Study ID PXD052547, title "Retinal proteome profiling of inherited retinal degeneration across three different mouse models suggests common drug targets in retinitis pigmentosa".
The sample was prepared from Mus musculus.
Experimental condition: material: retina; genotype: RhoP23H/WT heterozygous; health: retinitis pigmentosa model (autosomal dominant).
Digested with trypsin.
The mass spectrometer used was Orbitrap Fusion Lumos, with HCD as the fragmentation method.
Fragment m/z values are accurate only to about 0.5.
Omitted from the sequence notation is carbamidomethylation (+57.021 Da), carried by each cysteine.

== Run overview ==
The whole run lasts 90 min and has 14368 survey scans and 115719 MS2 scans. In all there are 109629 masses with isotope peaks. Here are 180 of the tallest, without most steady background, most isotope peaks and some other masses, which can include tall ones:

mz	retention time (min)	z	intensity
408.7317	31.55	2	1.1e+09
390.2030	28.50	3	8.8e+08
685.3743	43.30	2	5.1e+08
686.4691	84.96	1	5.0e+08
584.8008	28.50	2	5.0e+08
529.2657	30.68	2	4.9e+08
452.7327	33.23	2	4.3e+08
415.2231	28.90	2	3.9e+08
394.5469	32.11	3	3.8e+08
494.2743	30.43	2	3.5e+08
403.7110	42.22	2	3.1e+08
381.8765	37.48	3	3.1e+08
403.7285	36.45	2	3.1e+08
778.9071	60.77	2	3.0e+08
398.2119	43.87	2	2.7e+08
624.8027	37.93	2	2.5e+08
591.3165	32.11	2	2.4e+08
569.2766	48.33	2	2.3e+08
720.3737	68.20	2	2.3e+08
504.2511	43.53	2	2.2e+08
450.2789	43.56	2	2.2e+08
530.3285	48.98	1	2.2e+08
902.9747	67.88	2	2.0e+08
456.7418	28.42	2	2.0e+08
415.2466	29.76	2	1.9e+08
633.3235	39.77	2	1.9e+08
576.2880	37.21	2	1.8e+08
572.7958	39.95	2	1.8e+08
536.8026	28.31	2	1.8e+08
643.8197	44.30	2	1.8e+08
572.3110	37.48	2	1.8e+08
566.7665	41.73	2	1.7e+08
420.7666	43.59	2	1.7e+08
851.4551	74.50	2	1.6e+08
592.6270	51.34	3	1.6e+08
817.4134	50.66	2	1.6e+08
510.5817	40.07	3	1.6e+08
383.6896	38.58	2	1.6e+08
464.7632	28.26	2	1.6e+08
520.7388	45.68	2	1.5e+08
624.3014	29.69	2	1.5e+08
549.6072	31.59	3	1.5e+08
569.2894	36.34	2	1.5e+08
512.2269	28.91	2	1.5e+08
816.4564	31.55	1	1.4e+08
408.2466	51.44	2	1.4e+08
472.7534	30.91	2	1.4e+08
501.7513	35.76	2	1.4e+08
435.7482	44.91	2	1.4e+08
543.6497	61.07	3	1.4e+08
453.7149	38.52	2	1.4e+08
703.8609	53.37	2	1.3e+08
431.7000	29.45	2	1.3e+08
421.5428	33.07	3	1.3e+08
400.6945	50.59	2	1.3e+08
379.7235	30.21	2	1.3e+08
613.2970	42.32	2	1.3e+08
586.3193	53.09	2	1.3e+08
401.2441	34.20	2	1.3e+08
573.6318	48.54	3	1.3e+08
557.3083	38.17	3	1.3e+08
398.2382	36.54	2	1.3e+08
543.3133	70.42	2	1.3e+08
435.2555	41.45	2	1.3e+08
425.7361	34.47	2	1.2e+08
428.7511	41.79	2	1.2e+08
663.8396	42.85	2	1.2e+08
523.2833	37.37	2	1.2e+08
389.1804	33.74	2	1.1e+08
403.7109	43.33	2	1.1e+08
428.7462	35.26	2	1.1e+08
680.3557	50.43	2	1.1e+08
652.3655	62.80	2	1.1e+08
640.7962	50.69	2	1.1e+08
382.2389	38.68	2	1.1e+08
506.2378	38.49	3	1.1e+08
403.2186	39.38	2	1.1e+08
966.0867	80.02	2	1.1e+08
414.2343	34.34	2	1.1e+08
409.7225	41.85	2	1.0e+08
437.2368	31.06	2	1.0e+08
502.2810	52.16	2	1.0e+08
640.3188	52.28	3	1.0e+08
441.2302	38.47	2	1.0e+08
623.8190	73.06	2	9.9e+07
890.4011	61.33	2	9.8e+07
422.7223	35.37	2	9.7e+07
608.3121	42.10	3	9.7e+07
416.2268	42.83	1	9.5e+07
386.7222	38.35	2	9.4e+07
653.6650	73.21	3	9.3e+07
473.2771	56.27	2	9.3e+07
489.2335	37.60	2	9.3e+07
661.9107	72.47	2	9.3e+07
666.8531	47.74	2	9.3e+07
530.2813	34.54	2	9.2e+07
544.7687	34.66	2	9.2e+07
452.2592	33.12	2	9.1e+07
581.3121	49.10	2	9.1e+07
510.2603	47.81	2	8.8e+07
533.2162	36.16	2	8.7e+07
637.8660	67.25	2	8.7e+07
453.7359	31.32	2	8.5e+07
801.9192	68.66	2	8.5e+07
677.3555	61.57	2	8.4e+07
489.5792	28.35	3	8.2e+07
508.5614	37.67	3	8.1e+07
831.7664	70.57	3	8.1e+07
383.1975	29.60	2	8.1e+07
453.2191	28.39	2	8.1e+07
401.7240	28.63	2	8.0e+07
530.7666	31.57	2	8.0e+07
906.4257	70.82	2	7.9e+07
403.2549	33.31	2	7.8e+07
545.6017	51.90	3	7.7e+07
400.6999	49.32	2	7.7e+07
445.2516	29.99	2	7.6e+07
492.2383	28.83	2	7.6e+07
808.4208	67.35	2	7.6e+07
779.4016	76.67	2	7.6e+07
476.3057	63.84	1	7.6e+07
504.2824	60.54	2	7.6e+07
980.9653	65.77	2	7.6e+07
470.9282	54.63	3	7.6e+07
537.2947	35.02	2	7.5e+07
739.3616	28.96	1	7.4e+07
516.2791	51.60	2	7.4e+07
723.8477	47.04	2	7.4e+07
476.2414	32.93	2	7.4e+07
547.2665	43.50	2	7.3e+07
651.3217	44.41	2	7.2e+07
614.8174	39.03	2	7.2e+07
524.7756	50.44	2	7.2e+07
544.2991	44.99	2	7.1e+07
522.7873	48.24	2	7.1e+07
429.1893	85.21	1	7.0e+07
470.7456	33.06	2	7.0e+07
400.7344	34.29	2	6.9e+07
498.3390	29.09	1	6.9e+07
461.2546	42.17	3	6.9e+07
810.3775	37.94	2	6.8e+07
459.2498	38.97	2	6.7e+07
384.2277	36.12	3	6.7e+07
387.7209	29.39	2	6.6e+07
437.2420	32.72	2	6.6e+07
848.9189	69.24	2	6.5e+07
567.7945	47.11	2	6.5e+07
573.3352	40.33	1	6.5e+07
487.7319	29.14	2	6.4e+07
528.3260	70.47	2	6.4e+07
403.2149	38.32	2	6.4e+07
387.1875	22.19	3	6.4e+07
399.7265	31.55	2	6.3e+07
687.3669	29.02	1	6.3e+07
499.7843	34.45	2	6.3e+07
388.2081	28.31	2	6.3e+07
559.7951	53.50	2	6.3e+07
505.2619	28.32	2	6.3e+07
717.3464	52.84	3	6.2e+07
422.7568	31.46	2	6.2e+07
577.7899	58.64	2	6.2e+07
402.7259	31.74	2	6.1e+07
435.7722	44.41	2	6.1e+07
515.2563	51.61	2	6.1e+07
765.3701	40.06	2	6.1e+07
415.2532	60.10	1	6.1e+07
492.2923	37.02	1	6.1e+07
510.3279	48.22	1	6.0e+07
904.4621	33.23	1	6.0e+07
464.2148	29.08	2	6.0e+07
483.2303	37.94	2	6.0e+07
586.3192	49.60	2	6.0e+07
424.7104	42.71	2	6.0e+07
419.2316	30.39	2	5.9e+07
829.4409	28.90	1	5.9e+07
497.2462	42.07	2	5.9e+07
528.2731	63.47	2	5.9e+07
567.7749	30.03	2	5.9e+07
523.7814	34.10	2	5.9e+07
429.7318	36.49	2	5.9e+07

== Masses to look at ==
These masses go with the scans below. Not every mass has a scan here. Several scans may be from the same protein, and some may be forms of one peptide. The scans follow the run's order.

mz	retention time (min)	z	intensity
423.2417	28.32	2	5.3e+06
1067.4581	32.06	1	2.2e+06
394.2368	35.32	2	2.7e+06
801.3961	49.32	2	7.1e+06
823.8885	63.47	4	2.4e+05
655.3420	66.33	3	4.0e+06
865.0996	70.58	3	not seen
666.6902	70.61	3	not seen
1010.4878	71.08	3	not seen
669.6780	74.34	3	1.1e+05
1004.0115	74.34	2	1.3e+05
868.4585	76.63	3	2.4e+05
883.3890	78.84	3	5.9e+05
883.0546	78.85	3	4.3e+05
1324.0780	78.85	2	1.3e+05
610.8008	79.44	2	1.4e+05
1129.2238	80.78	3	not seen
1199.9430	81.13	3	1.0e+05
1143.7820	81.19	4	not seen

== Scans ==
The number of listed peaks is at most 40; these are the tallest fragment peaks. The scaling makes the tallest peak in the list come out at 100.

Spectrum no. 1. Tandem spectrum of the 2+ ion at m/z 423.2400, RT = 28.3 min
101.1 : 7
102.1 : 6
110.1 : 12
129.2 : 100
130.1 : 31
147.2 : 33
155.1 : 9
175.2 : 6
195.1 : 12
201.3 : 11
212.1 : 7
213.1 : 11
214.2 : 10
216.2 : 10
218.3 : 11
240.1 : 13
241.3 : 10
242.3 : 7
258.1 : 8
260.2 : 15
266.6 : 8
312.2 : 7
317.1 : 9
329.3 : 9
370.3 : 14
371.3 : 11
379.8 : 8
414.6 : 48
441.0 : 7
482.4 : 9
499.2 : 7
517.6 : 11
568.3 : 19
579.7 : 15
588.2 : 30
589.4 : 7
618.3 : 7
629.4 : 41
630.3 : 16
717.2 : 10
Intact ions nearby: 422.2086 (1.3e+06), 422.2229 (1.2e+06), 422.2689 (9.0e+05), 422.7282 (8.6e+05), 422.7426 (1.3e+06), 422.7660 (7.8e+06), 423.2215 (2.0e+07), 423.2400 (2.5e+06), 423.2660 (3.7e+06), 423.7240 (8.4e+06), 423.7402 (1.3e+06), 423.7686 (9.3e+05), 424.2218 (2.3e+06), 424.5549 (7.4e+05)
Fragment matches: 147.2 y1, 717.2 y6, 370.3 b3, 499.2 b4, 129.2 y1-18, 258.1 y2-18, 329.3 y3-18, 240.1 b2-17, 482.4 b4-17, 101.1 a1, 414.6 precursor-18^2
Suggested sequence: KQLEAEK - likely

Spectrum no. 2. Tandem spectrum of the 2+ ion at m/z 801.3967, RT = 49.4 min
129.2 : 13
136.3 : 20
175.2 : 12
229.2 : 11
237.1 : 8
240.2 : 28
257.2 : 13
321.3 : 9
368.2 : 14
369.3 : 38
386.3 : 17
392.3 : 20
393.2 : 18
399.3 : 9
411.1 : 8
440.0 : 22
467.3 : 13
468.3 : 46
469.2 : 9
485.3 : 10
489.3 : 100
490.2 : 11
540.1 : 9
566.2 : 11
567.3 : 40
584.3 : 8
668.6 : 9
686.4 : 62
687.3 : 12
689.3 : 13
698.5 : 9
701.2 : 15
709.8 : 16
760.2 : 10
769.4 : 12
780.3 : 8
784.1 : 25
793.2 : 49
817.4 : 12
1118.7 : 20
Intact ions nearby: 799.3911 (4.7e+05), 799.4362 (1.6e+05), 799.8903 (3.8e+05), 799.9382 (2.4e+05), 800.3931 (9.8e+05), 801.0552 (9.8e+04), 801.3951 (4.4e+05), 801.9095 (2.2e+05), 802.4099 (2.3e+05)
Fragment matches: 321.3 y3, 392.3 y4, 489.3 y5, 689.3 y7, 817.4 y9, 240.2 b2, 369.3 b3, 468.3 b4, 567.3 b5, 129.2 y1-18, 584.3 y6-18, 686.4 a6, 469.2 b4 isotope, 490.2 y5 isotope
Suggested sequence: (pyro)-QQEVVM(ox)AGASLPASSK - confident
From: Golgi resident protein GCP60 (Acbd3, Q8BMP6)

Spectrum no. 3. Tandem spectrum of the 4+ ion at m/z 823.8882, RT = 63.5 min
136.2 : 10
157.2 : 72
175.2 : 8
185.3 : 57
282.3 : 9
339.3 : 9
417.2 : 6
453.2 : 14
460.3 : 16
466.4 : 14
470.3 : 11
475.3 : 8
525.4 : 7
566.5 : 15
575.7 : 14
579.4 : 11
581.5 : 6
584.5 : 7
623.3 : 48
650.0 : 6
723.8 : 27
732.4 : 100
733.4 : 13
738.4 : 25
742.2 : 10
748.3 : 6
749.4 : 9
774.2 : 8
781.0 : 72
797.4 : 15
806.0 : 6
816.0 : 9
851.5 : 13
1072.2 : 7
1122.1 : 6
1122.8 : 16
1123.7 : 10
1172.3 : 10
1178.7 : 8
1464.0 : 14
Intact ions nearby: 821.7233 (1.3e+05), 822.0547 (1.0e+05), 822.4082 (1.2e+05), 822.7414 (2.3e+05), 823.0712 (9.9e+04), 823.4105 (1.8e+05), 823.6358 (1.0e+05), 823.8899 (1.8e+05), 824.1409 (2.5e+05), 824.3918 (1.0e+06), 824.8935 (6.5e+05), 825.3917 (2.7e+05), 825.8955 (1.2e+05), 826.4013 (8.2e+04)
Fragment matches: 175.2 y1, 466.4 y4, 579.4 y5, 742.2 y6, 797.4 y13^2, 1072.2 y18^2, 1122.8 y19^2, 1172.3 y20^2, 453.2 b4, 475.3 b9^2, 575.7 b11^2, 157.2 y1-18, 566.5 b11-18^2, 136.2 imm. Y
Suggested sequence: SLHDPDGQVVTYVSEAHEHDGYLYLGSFR via the M+1 peak - likely; alternatively SLHDPDGQ(deam)VVTYVSEAHEHDGYLYLGSFR - unlikely
A deamidated peptide is hard to tell from a heavier isotope of the unmodified one.
From: Adipocyte plasma membrane-associated protein (Apmap, Q9D7N9)

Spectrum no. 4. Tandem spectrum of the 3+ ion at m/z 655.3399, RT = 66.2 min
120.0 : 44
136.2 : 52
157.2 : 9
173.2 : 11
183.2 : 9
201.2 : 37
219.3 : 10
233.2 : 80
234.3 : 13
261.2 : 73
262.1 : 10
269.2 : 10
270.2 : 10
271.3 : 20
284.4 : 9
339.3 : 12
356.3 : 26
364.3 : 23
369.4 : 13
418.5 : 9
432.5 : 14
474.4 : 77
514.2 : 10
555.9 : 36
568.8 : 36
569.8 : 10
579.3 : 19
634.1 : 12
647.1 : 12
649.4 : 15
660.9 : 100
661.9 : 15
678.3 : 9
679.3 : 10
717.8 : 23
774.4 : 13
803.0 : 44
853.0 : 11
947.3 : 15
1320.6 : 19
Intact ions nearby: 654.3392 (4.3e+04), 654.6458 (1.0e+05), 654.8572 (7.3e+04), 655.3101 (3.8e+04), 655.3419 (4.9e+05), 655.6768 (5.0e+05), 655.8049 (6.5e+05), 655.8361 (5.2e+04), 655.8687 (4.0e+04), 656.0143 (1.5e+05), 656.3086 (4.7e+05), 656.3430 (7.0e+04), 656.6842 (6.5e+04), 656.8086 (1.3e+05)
Fragment matches: 579.3 y4, 1320.6 y11, 660.9 y11^2, 717.8 y12^2, 774.4 y13^2, 803.0 y14^2, 568.8 y15^3, 261.2 b2, 157.2 y1-18, 514.2 b5-17, 233.2 a2, 649.4 precursor-18^3, 120.0 imm. F
Suggested sequence: LFVGNLPADITEDEFKR - probable
From: Splicing factor, proline- and glutamine-rich (Sfpq, Q8VIJ6)

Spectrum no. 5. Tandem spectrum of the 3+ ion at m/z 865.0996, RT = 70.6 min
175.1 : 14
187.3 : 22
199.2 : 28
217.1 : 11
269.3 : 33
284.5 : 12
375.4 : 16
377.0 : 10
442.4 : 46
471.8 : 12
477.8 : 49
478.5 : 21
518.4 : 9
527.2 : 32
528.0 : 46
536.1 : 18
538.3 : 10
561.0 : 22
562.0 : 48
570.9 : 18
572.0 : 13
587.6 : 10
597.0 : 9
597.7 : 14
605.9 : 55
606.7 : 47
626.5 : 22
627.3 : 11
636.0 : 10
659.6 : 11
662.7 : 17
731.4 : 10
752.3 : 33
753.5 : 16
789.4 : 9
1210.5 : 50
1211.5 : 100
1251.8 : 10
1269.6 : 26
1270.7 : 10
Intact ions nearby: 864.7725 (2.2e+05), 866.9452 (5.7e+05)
Fragment matches: 175.1 y1, 375.4 y3, 561.0 y4, 731.4 y6, 471.8 y8^2, 1210.5 y11, 605.9 y11^2, 662.7 y12^2, 536.1 b5, 752.3 b7, 377.0 b7^2, 442.4 b8^2, 477.8 b9^2, 527.2 b10^2, 570.9 b11^2, 1269.6 b12, 626.5 b12-18^2, 518.4 b10-18^2 or b5-18, 753.5 b7 isotope, 1270.7 b12 isotope
Suggested sequence: HGLEVSEMAVSELPGNPNAVWTVR via the M+1 peak - likely; alternatively HGLEVSEMAVSELPGN(deam)PNAVWTVR - unlikely
A deamidated peptide is hard to tell from a heavier isotope of the unmodified one.
From: Splicing factor 3B subunit 3 (Sf3b3, Q921M3)

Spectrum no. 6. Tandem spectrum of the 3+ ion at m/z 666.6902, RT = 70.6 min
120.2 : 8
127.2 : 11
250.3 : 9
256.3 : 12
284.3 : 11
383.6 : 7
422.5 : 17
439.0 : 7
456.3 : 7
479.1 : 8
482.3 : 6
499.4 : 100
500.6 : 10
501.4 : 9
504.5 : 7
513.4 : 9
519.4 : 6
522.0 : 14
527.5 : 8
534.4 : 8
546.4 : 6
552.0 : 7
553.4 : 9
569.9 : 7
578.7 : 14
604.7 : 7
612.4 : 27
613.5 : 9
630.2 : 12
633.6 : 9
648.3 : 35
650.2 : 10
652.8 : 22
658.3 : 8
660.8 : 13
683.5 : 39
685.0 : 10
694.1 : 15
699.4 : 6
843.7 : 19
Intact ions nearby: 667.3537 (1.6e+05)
Fragment matches: 499.4 y4, 250.3 y4^2, 612.4 y5, 683.5 y6, 843.7 y7, 422.5 y7^2, 479.1 y8^2, 699.4 b6, 522.0 b9^2, 578.7 b10^2, 658.3 b11^2, 694.1 b12^2, 482.3 y4-17, 534.4 b5-18, 685.0 b12-18^2, 660.8 precursor-18^3, 120.2 imm. F, 500.6 y4 isotope, 613.5 y5 isotope
Suggested sequence: SLHTLFGDK(carb)LCAIPNLR - probable
From: Albumin (Alb, P07724)

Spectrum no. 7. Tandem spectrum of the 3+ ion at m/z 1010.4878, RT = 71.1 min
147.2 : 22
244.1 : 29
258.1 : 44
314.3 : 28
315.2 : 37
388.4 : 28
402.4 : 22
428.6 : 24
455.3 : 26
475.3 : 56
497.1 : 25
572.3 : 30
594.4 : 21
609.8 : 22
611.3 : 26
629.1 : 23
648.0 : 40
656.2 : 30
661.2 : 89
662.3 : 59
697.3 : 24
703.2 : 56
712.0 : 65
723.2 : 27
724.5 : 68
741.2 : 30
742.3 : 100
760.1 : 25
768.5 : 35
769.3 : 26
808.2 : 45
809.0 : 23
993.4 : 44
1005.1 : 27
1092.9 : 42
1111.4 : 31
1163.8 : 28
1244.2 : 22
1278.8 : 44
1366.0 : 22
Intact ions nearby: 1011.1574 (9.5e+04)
Fragment matches: 147.2 y1, 388.4 y3, 475.3 y4, 661.2 y6, 808.2 y7, 993.4 y9, 497.1 y9^2, 1092.9 y10, 1278.8 y12, 258.1 b3, 572.3 b6, 648.0 b12^2, 712.0 b13^2, 768.5 b14^2, 1111.4 b21^2, 455.3 b5-18, 1163.8 y11 or y21-18^2
Suggested sequence: SGLSQVNQHDIDQLQ(deam)SDAVNAFGESLQK - unlikely; alternatively SGLSQVNQHDIDQLQSDAVNAFGESLQK via the M+1 peak - unlikely; alternatively SGLSQVN(deam)QHDIDQLQSDAVNAFGESLQK - unlikely; alternatively SGLSQVNQHDIDQ(deam)LQSDAVNAFGESLQK - unlikely
From: MKIAA0225 protein (Nup205, Q6ZQG1), if the peptide is right

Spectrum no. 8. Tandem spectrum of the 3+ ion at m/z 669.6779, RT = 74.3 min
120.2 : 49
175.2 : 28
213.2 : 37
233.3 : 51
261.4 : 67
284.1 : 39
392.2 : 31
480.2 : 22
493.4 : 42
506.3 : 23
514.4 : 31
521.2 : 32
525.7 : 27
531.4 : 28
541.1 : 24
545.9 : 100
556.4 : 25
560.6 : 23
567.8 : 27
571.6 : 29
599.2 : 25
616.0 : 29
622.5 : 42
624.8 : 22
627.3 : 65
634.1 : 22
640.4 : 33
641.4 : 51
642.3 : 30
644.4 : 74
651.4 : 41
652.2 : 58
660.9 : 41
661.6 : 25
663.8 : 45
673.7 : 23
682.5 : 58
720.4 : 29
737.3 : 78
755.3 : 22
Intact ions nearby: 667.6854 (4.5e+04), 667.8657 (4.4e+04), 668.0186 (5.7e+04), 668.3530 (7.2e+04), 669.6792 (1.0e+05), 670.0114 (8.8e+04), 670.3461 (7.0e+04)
Compared with scan 4, the neutral mass is about 43.01 Da heavier. Recurring here: scan 4's b2. Moved by the same mass, divided by the ion's charge: that scan's y4 to 622.5, y11^2 to 682.5.
Fragment matches: 175.2 y1, 493.4 y3, 622.5 y4, 737.3 y5, 541.1 y8^2, 634.1 y10^2, 682.5 y11^2, 261.4 b2, 531.4 b5, 644.4 b6, 521.2 b10^2, 571.6 b11^2, 720.4 y5-17, 233.3 a2, 663.8 precursor-18^3, 120.2 imm. F
Suggested sequence: LFVGNLPADITEDEFK(carb)R - probable
From: Splicing factor, proline- and glutamine-rich (Sfpq, Q8VIJ6)

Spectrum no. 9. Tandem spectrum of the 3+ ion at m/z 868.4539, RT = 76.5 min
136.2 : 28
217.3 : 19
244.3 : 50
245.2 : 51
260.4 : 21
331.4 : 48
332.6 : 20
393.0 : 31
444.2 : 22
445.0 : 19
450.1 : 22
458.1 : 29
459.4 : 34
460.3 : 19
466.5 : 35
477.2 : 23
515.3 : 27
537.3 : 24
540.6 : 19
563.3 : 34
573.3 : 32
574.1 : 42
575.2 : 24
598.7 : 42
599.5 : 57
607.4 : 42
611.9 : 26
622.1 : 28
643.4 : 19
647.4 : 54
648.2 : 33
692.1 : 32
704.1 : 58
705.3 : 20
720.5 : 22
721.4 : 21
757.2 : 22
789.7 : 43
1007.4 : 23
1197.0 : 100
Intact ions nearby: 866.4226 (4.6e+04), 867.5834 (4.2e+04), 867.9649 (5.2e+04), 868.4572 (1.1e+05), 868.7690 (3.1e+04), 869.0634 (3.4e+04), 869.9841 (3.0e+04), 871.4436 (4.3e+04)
Fragment matches: 789.7 y7, 477.2 y8^2, 1197.0 y10, 1007.4 y18^2, 466.5 b8^2, 611.9 b11^2, 647.4 b12^2, 704.1 b13^2, 459.4 b4-18, 136.2 imm. Y
Suggested sequence: QNHPLPFPPPPALPFYPASVYPR via the M+1 peak - likely; alternatively QN(deam)HPLPFPPPPALPFYPASVYPR - unlikely
From: Constitutive coactivator of PPAR-gamma-like protein 1 (FAM120A, Q6A0A9), if the peptide is right

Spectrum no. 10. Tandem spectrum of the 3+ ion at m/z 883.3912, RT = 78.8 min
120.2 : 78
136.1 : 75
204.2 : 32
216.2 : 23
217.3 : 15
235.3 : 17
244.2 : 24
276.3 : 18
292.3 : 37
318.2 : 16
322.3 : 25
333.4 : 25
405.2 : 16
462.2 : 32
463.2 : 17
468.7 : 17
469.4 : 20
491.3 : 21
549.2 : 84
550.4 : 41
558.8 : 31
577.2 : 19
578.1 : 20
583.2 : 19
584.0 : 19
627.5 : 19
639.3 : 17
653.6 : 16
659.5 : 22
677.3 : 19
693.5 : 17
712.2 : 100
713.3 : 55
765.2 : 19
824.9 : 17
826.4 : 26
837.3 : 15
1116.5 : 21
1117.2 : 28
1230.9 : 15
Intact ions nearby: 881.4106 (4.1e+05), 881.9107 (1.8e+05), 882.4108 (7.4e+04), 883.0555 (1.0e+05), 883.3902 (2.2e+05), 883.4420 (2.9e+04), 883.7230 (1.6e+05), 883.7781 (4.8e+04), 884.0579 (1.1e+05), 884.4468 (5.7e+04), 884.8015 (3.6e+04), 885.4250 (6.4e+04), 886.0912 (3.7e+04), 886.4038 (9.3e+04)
Fragment matches: 204.2 y2, 333.4 y3, 462.2 y4, 549.2 y5, 712.2 y6, 1116.5 y9, 558.8 y9^2, 244.2 b2, 491.3 b4, 578.1 b5, 677.3 b6, 627.5 b11-18^2, 216.2 a2, 120.2 imm. F, 136.1 imm. Y, 550.4 y5 isotope, 713.3 y6 isotope
Suggested sequence: NESCSVNYTTDFIYQLYSEEGK via the M+1 peak - probable
From: ATP-dependent 6-phosphofructokinase, platelet type (Pfkp, Q9WUA3)

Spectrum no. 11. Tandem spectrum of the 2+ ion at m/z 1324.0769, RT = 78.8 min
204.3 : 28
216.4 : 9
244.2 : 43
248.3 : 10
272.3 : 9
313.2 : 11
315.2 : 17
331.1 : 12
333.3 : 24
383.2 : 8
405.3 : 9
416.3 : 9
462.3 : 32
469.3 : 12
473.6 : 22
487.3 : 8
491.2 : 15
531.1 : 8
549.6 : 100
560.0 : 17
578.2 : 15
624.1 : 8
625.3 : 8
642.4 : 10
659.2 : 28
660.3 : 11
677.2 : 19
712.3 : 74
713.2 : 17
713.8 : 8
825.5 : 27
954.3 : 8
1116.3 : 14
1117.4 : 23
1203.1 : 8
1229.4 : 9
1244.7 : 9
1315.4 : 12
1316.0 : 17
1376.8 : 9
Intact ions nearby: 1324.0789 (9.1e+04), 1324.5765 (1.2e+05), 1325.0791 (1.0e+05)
Fragment matches: 204.3 y2, 333.3 y3, 462.3 y4, 549.6 y5, 712.3 y6, 825.5 y7, 1376.8 y11, 244.2 b2, 331.1 b3, 491.2 b4, 578.2 b5, 677.2 b6, 954.3 b8, 315.2 y3-18, 313.2 b3-18, 560.0 b5-18, 659.2 b6-18, 1315.4 precursor-18^2, 713.2 y6 isotope
Suggested sequence: NESCSVNYTTDFIYQLYSEEGK - confident
From: ATP-dependent 6-phosphofructokinase, platelet type (Pfkp, Q9WUA3)

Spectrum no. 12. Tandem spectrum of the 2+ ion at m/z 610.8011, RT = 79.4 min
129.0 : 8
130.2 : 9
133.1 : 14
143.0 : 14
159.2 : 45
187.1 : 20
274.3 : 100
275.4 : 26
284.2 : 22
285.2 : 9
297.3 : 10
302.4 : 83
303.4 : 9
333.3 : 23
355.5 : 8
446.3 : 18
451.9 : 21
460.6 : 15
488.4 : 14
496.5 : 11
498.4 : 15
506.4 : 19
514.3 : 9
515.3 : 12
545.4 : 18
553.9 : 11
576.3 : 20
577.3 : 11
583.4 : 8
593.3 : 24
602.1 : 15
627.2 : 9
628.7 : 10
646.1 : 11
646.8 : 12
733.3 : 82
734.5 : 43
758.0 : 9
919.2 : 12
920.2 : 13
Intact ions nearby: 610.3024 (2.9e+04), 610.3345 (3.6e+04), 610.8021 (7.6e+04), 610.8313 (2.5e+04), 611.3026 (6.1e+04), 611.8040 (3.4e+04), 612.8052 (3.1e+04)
Fragment matches: 333.3 y3, 446.3 y4, 545.4 y5, 733.3 y7, 460.6 y8^2, 302.4 b2, 488.4 b3, 130.2 y1-17, 284.2 b2-18, 274.3 a2, 602.1 precursor-18^2, 159.2 imm. W, 734.5 y7 isotope
Suggested sequence: DWWSTVLGEK - confident
From: Protein PTHB1 (Bbs9, Q811G0)

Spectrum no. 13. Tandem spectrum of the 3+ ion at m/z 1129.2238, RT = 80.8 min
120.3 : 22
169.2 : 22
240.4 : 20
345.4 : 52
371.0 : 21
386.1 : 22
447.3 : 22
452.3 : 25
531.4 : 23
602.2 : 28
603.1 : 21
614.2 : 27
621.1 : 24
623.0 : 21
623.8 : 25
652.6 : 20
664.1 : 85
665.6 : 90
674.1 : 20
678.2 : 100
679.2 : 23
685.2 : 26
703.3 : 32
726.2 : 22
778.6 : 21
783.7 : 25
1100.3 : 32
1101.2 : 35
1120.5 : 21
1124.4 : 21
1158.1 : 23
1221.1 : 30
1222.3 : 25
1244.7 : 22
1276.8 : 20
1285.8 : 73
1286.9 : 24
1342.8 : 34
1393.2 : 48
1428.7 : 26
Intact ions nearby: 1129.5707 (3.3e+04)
Fragment matches: 447.3 y5, 678.2 y14^2, 1221.1 y24^2, 1285.8 y25^2, 1393.2 y27^2, 345.4 b3, 531.4 b4, 602.2 b5, 703.3 b6, 1276.8 y25-18^2, 674.1 b11^2 or y8, 1100.3 y31^3 or y22^2, 120.3 imm. F
Suggested sequence: SEQWATIEQLCSTVGVQ(deam)LPGLHEFGAVGGSAR - unlikely; alternatively SEQWATIEQ(deam)LCSTVGVQLPGLHEFGAVGGSAR - unlikely; alternatively SEQWATIEQLCSTVGVQLPGLHEFGAVGGSAR via the M+1 peak - unlikely
From: Nuclear protein localization protein 4 homolog (Nploc4, P60670), if the peptide is right

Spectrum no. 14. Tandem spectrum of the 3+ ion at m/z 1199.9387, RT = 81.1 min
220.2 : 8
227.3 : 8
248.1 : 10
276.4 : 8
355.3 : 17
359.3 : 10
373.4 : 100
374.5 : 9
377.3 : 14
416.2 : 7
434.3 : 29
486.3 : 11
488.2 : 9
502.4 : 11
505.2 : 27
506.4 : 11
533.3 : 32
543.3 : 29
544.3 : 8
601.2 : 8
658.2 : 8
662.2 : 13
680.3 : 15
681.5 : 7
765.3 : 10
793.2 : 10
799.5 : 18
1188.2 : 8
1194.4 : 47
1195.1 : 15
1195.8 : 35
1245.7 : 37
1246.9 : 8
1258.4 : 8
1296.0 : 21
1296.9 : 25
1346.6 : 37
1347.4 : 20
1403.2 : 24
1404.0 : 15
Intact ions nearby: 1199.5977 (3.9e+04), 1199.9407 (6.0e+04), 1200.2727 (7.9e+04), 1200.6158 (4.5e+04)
Fragment matches: 276.4 y2, 373.4 y3, 486.3 y4, 543.3 y5, 658.2 y6, 1195.1 y21^2, 1245.7 y22^2, 1296.0 y23^2, 1346.6 y24^2, 1403.2 y25^2, 248.1 b2, 377.3 b3, 434.3 b4, 533.3 b5, 680.3 b6, 793.2 b7, 355.3 y3-18, 416.2 b4-18, 662.2 b6-18, 220.2 a2, 505.2 a5, 374.5 y3 isotope, 544.3 y5 isotope, 681.5 b6 isotope
Suggested sequence: CSEGVFLLTTTPRPVIVEPLEQ(deam)LDDEDGLPEK - possible; alternatively CSEGVFLLTTTPRPVIVEPLEQLDDEDGLPEK via the M+1 peak - unlikely
A deamidated peptide is hard to tell from a heavier isotope of the unmodified one.
From: Splicing factor, proline- and glutamine-rich (Sfpq, Q8VIJ6), if the peptide is right

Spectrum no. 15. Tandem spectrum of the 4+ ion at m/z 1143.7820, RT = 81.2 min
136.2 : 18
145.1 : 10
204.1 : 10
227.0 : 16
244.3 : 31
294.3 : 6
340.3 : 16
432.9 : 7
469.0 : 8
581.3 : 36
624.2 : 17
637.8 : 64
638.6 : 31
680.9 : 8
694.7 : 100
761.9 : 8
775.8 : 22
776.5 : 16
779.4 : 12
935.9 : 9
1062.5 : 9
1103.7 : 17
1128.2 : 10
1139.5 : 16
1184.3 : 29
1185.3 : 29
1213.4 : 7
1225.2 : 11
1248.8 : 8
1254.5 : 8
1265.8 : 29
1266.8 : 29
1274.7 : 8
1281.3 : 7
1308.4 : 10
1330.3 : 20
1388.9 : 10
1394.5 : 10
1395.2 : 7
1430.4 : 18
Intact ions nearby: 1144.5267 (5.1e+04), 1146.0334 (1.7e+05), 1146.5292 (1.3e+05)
Fragment matches: 244.3 y2, 1062.5 y18^2, 1184.3 y20^2, 1265.8 y21^2, 294.3 b2, 432.9 b6^2, 581.3 b9^2, 1274.7 b10, 637.8 b10^2, 694.7 b11^2, 775.8 b12^2, 1281.3 b20^2, 227.0 y2-17, 1394.5 y23^2 or y34^3, 136.2 imm. Y
Suggested sequence: RHPYFYAPELLYYAEQYNEILTQCCAEADKESCLTPK via the M+1 peak - likely; alternatively RHPYFYAPELLYYAEQ(deam)YNEILTQCCAEADKESCLTPK - unlikely; alternatively RHPYFYAPELLYYAEQYN(deam)EILTQCCAEADKESCLTPK - unlikely
From: Albumin (Alb, P07724)

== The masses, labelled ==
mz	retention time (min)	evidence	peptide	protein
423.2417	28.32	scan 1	KQLEAEK (uncertain)	-
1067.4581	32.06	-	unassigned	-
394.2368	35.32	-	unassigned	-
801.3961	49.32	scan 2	(pyro)-QQEVVM(ox)AGASLPASSK	Acbd3
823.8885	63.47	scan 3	SLHDPDGQVVTYVSEAHEHDGYLYLGSFR via the M+1 peak (uncertain)	Apmap
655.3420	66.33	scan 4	LFVGNLPADITEDEFKR	Sfpq
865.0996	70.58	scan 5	HGLEVSEMAVSELPGNPNAVWTVR via the M+1 peak (uncertain)	Sf3b3
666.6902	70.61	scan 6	SLHTLFGDK(carb)LCAIPNLR	Alb
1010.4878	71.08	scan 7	SGLSQVNQHDIDQLQ(deam)SDAVNAFGESLQK (only a guess)	Nup205, if the peptide is right
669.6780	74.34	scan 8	LFVGNLPADITEDEFK(carb)R	Sfpq
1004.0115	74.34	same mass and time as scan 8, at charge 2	LFVGNLPADITEDEFK(carb)R	Sfpq
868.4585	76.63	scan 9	QNHPLPFPPPPALPFYPASVYPR via the M+1 peak (uncertain)	FAM120A, if the peptide is right
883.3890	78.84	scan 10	NESCSVNYTTDFIYQLYSEEGK via the M+1 peak	Pfkp
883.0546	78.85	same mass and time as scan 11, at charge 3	NESCSVNYTTDFIYQLYSEEGK	Pfkp
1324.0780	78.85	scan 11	NESCSVNYTTDFIYQLYSEEGK	Pfkp
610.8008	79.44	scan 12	DWWSTVLGEK	Bbs9
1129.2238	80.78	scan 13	SEQWATIEQLCSTVGVQ(deam)LPGLHEFGAVGGSAR (only a guess)	Nploc4, if the peptide is right
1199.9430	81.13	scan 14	CSEGVFLLTTTPRPVIVEPLEQ(deam)LDDEDGLPEK (only a guess)	Sfpq, if the peptide is right
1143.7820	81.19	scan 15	RHPYFYAPELLYYAEQYNEILTQCCAEADKESCLTPK via the M+1 peak (modification uncertain)	Alb

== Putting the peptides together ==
- Scans 6 and 15: 2 peptides of Albumin (Alb, P07724). These scans cover residues 89-105 and 169-205 of its 608 residues.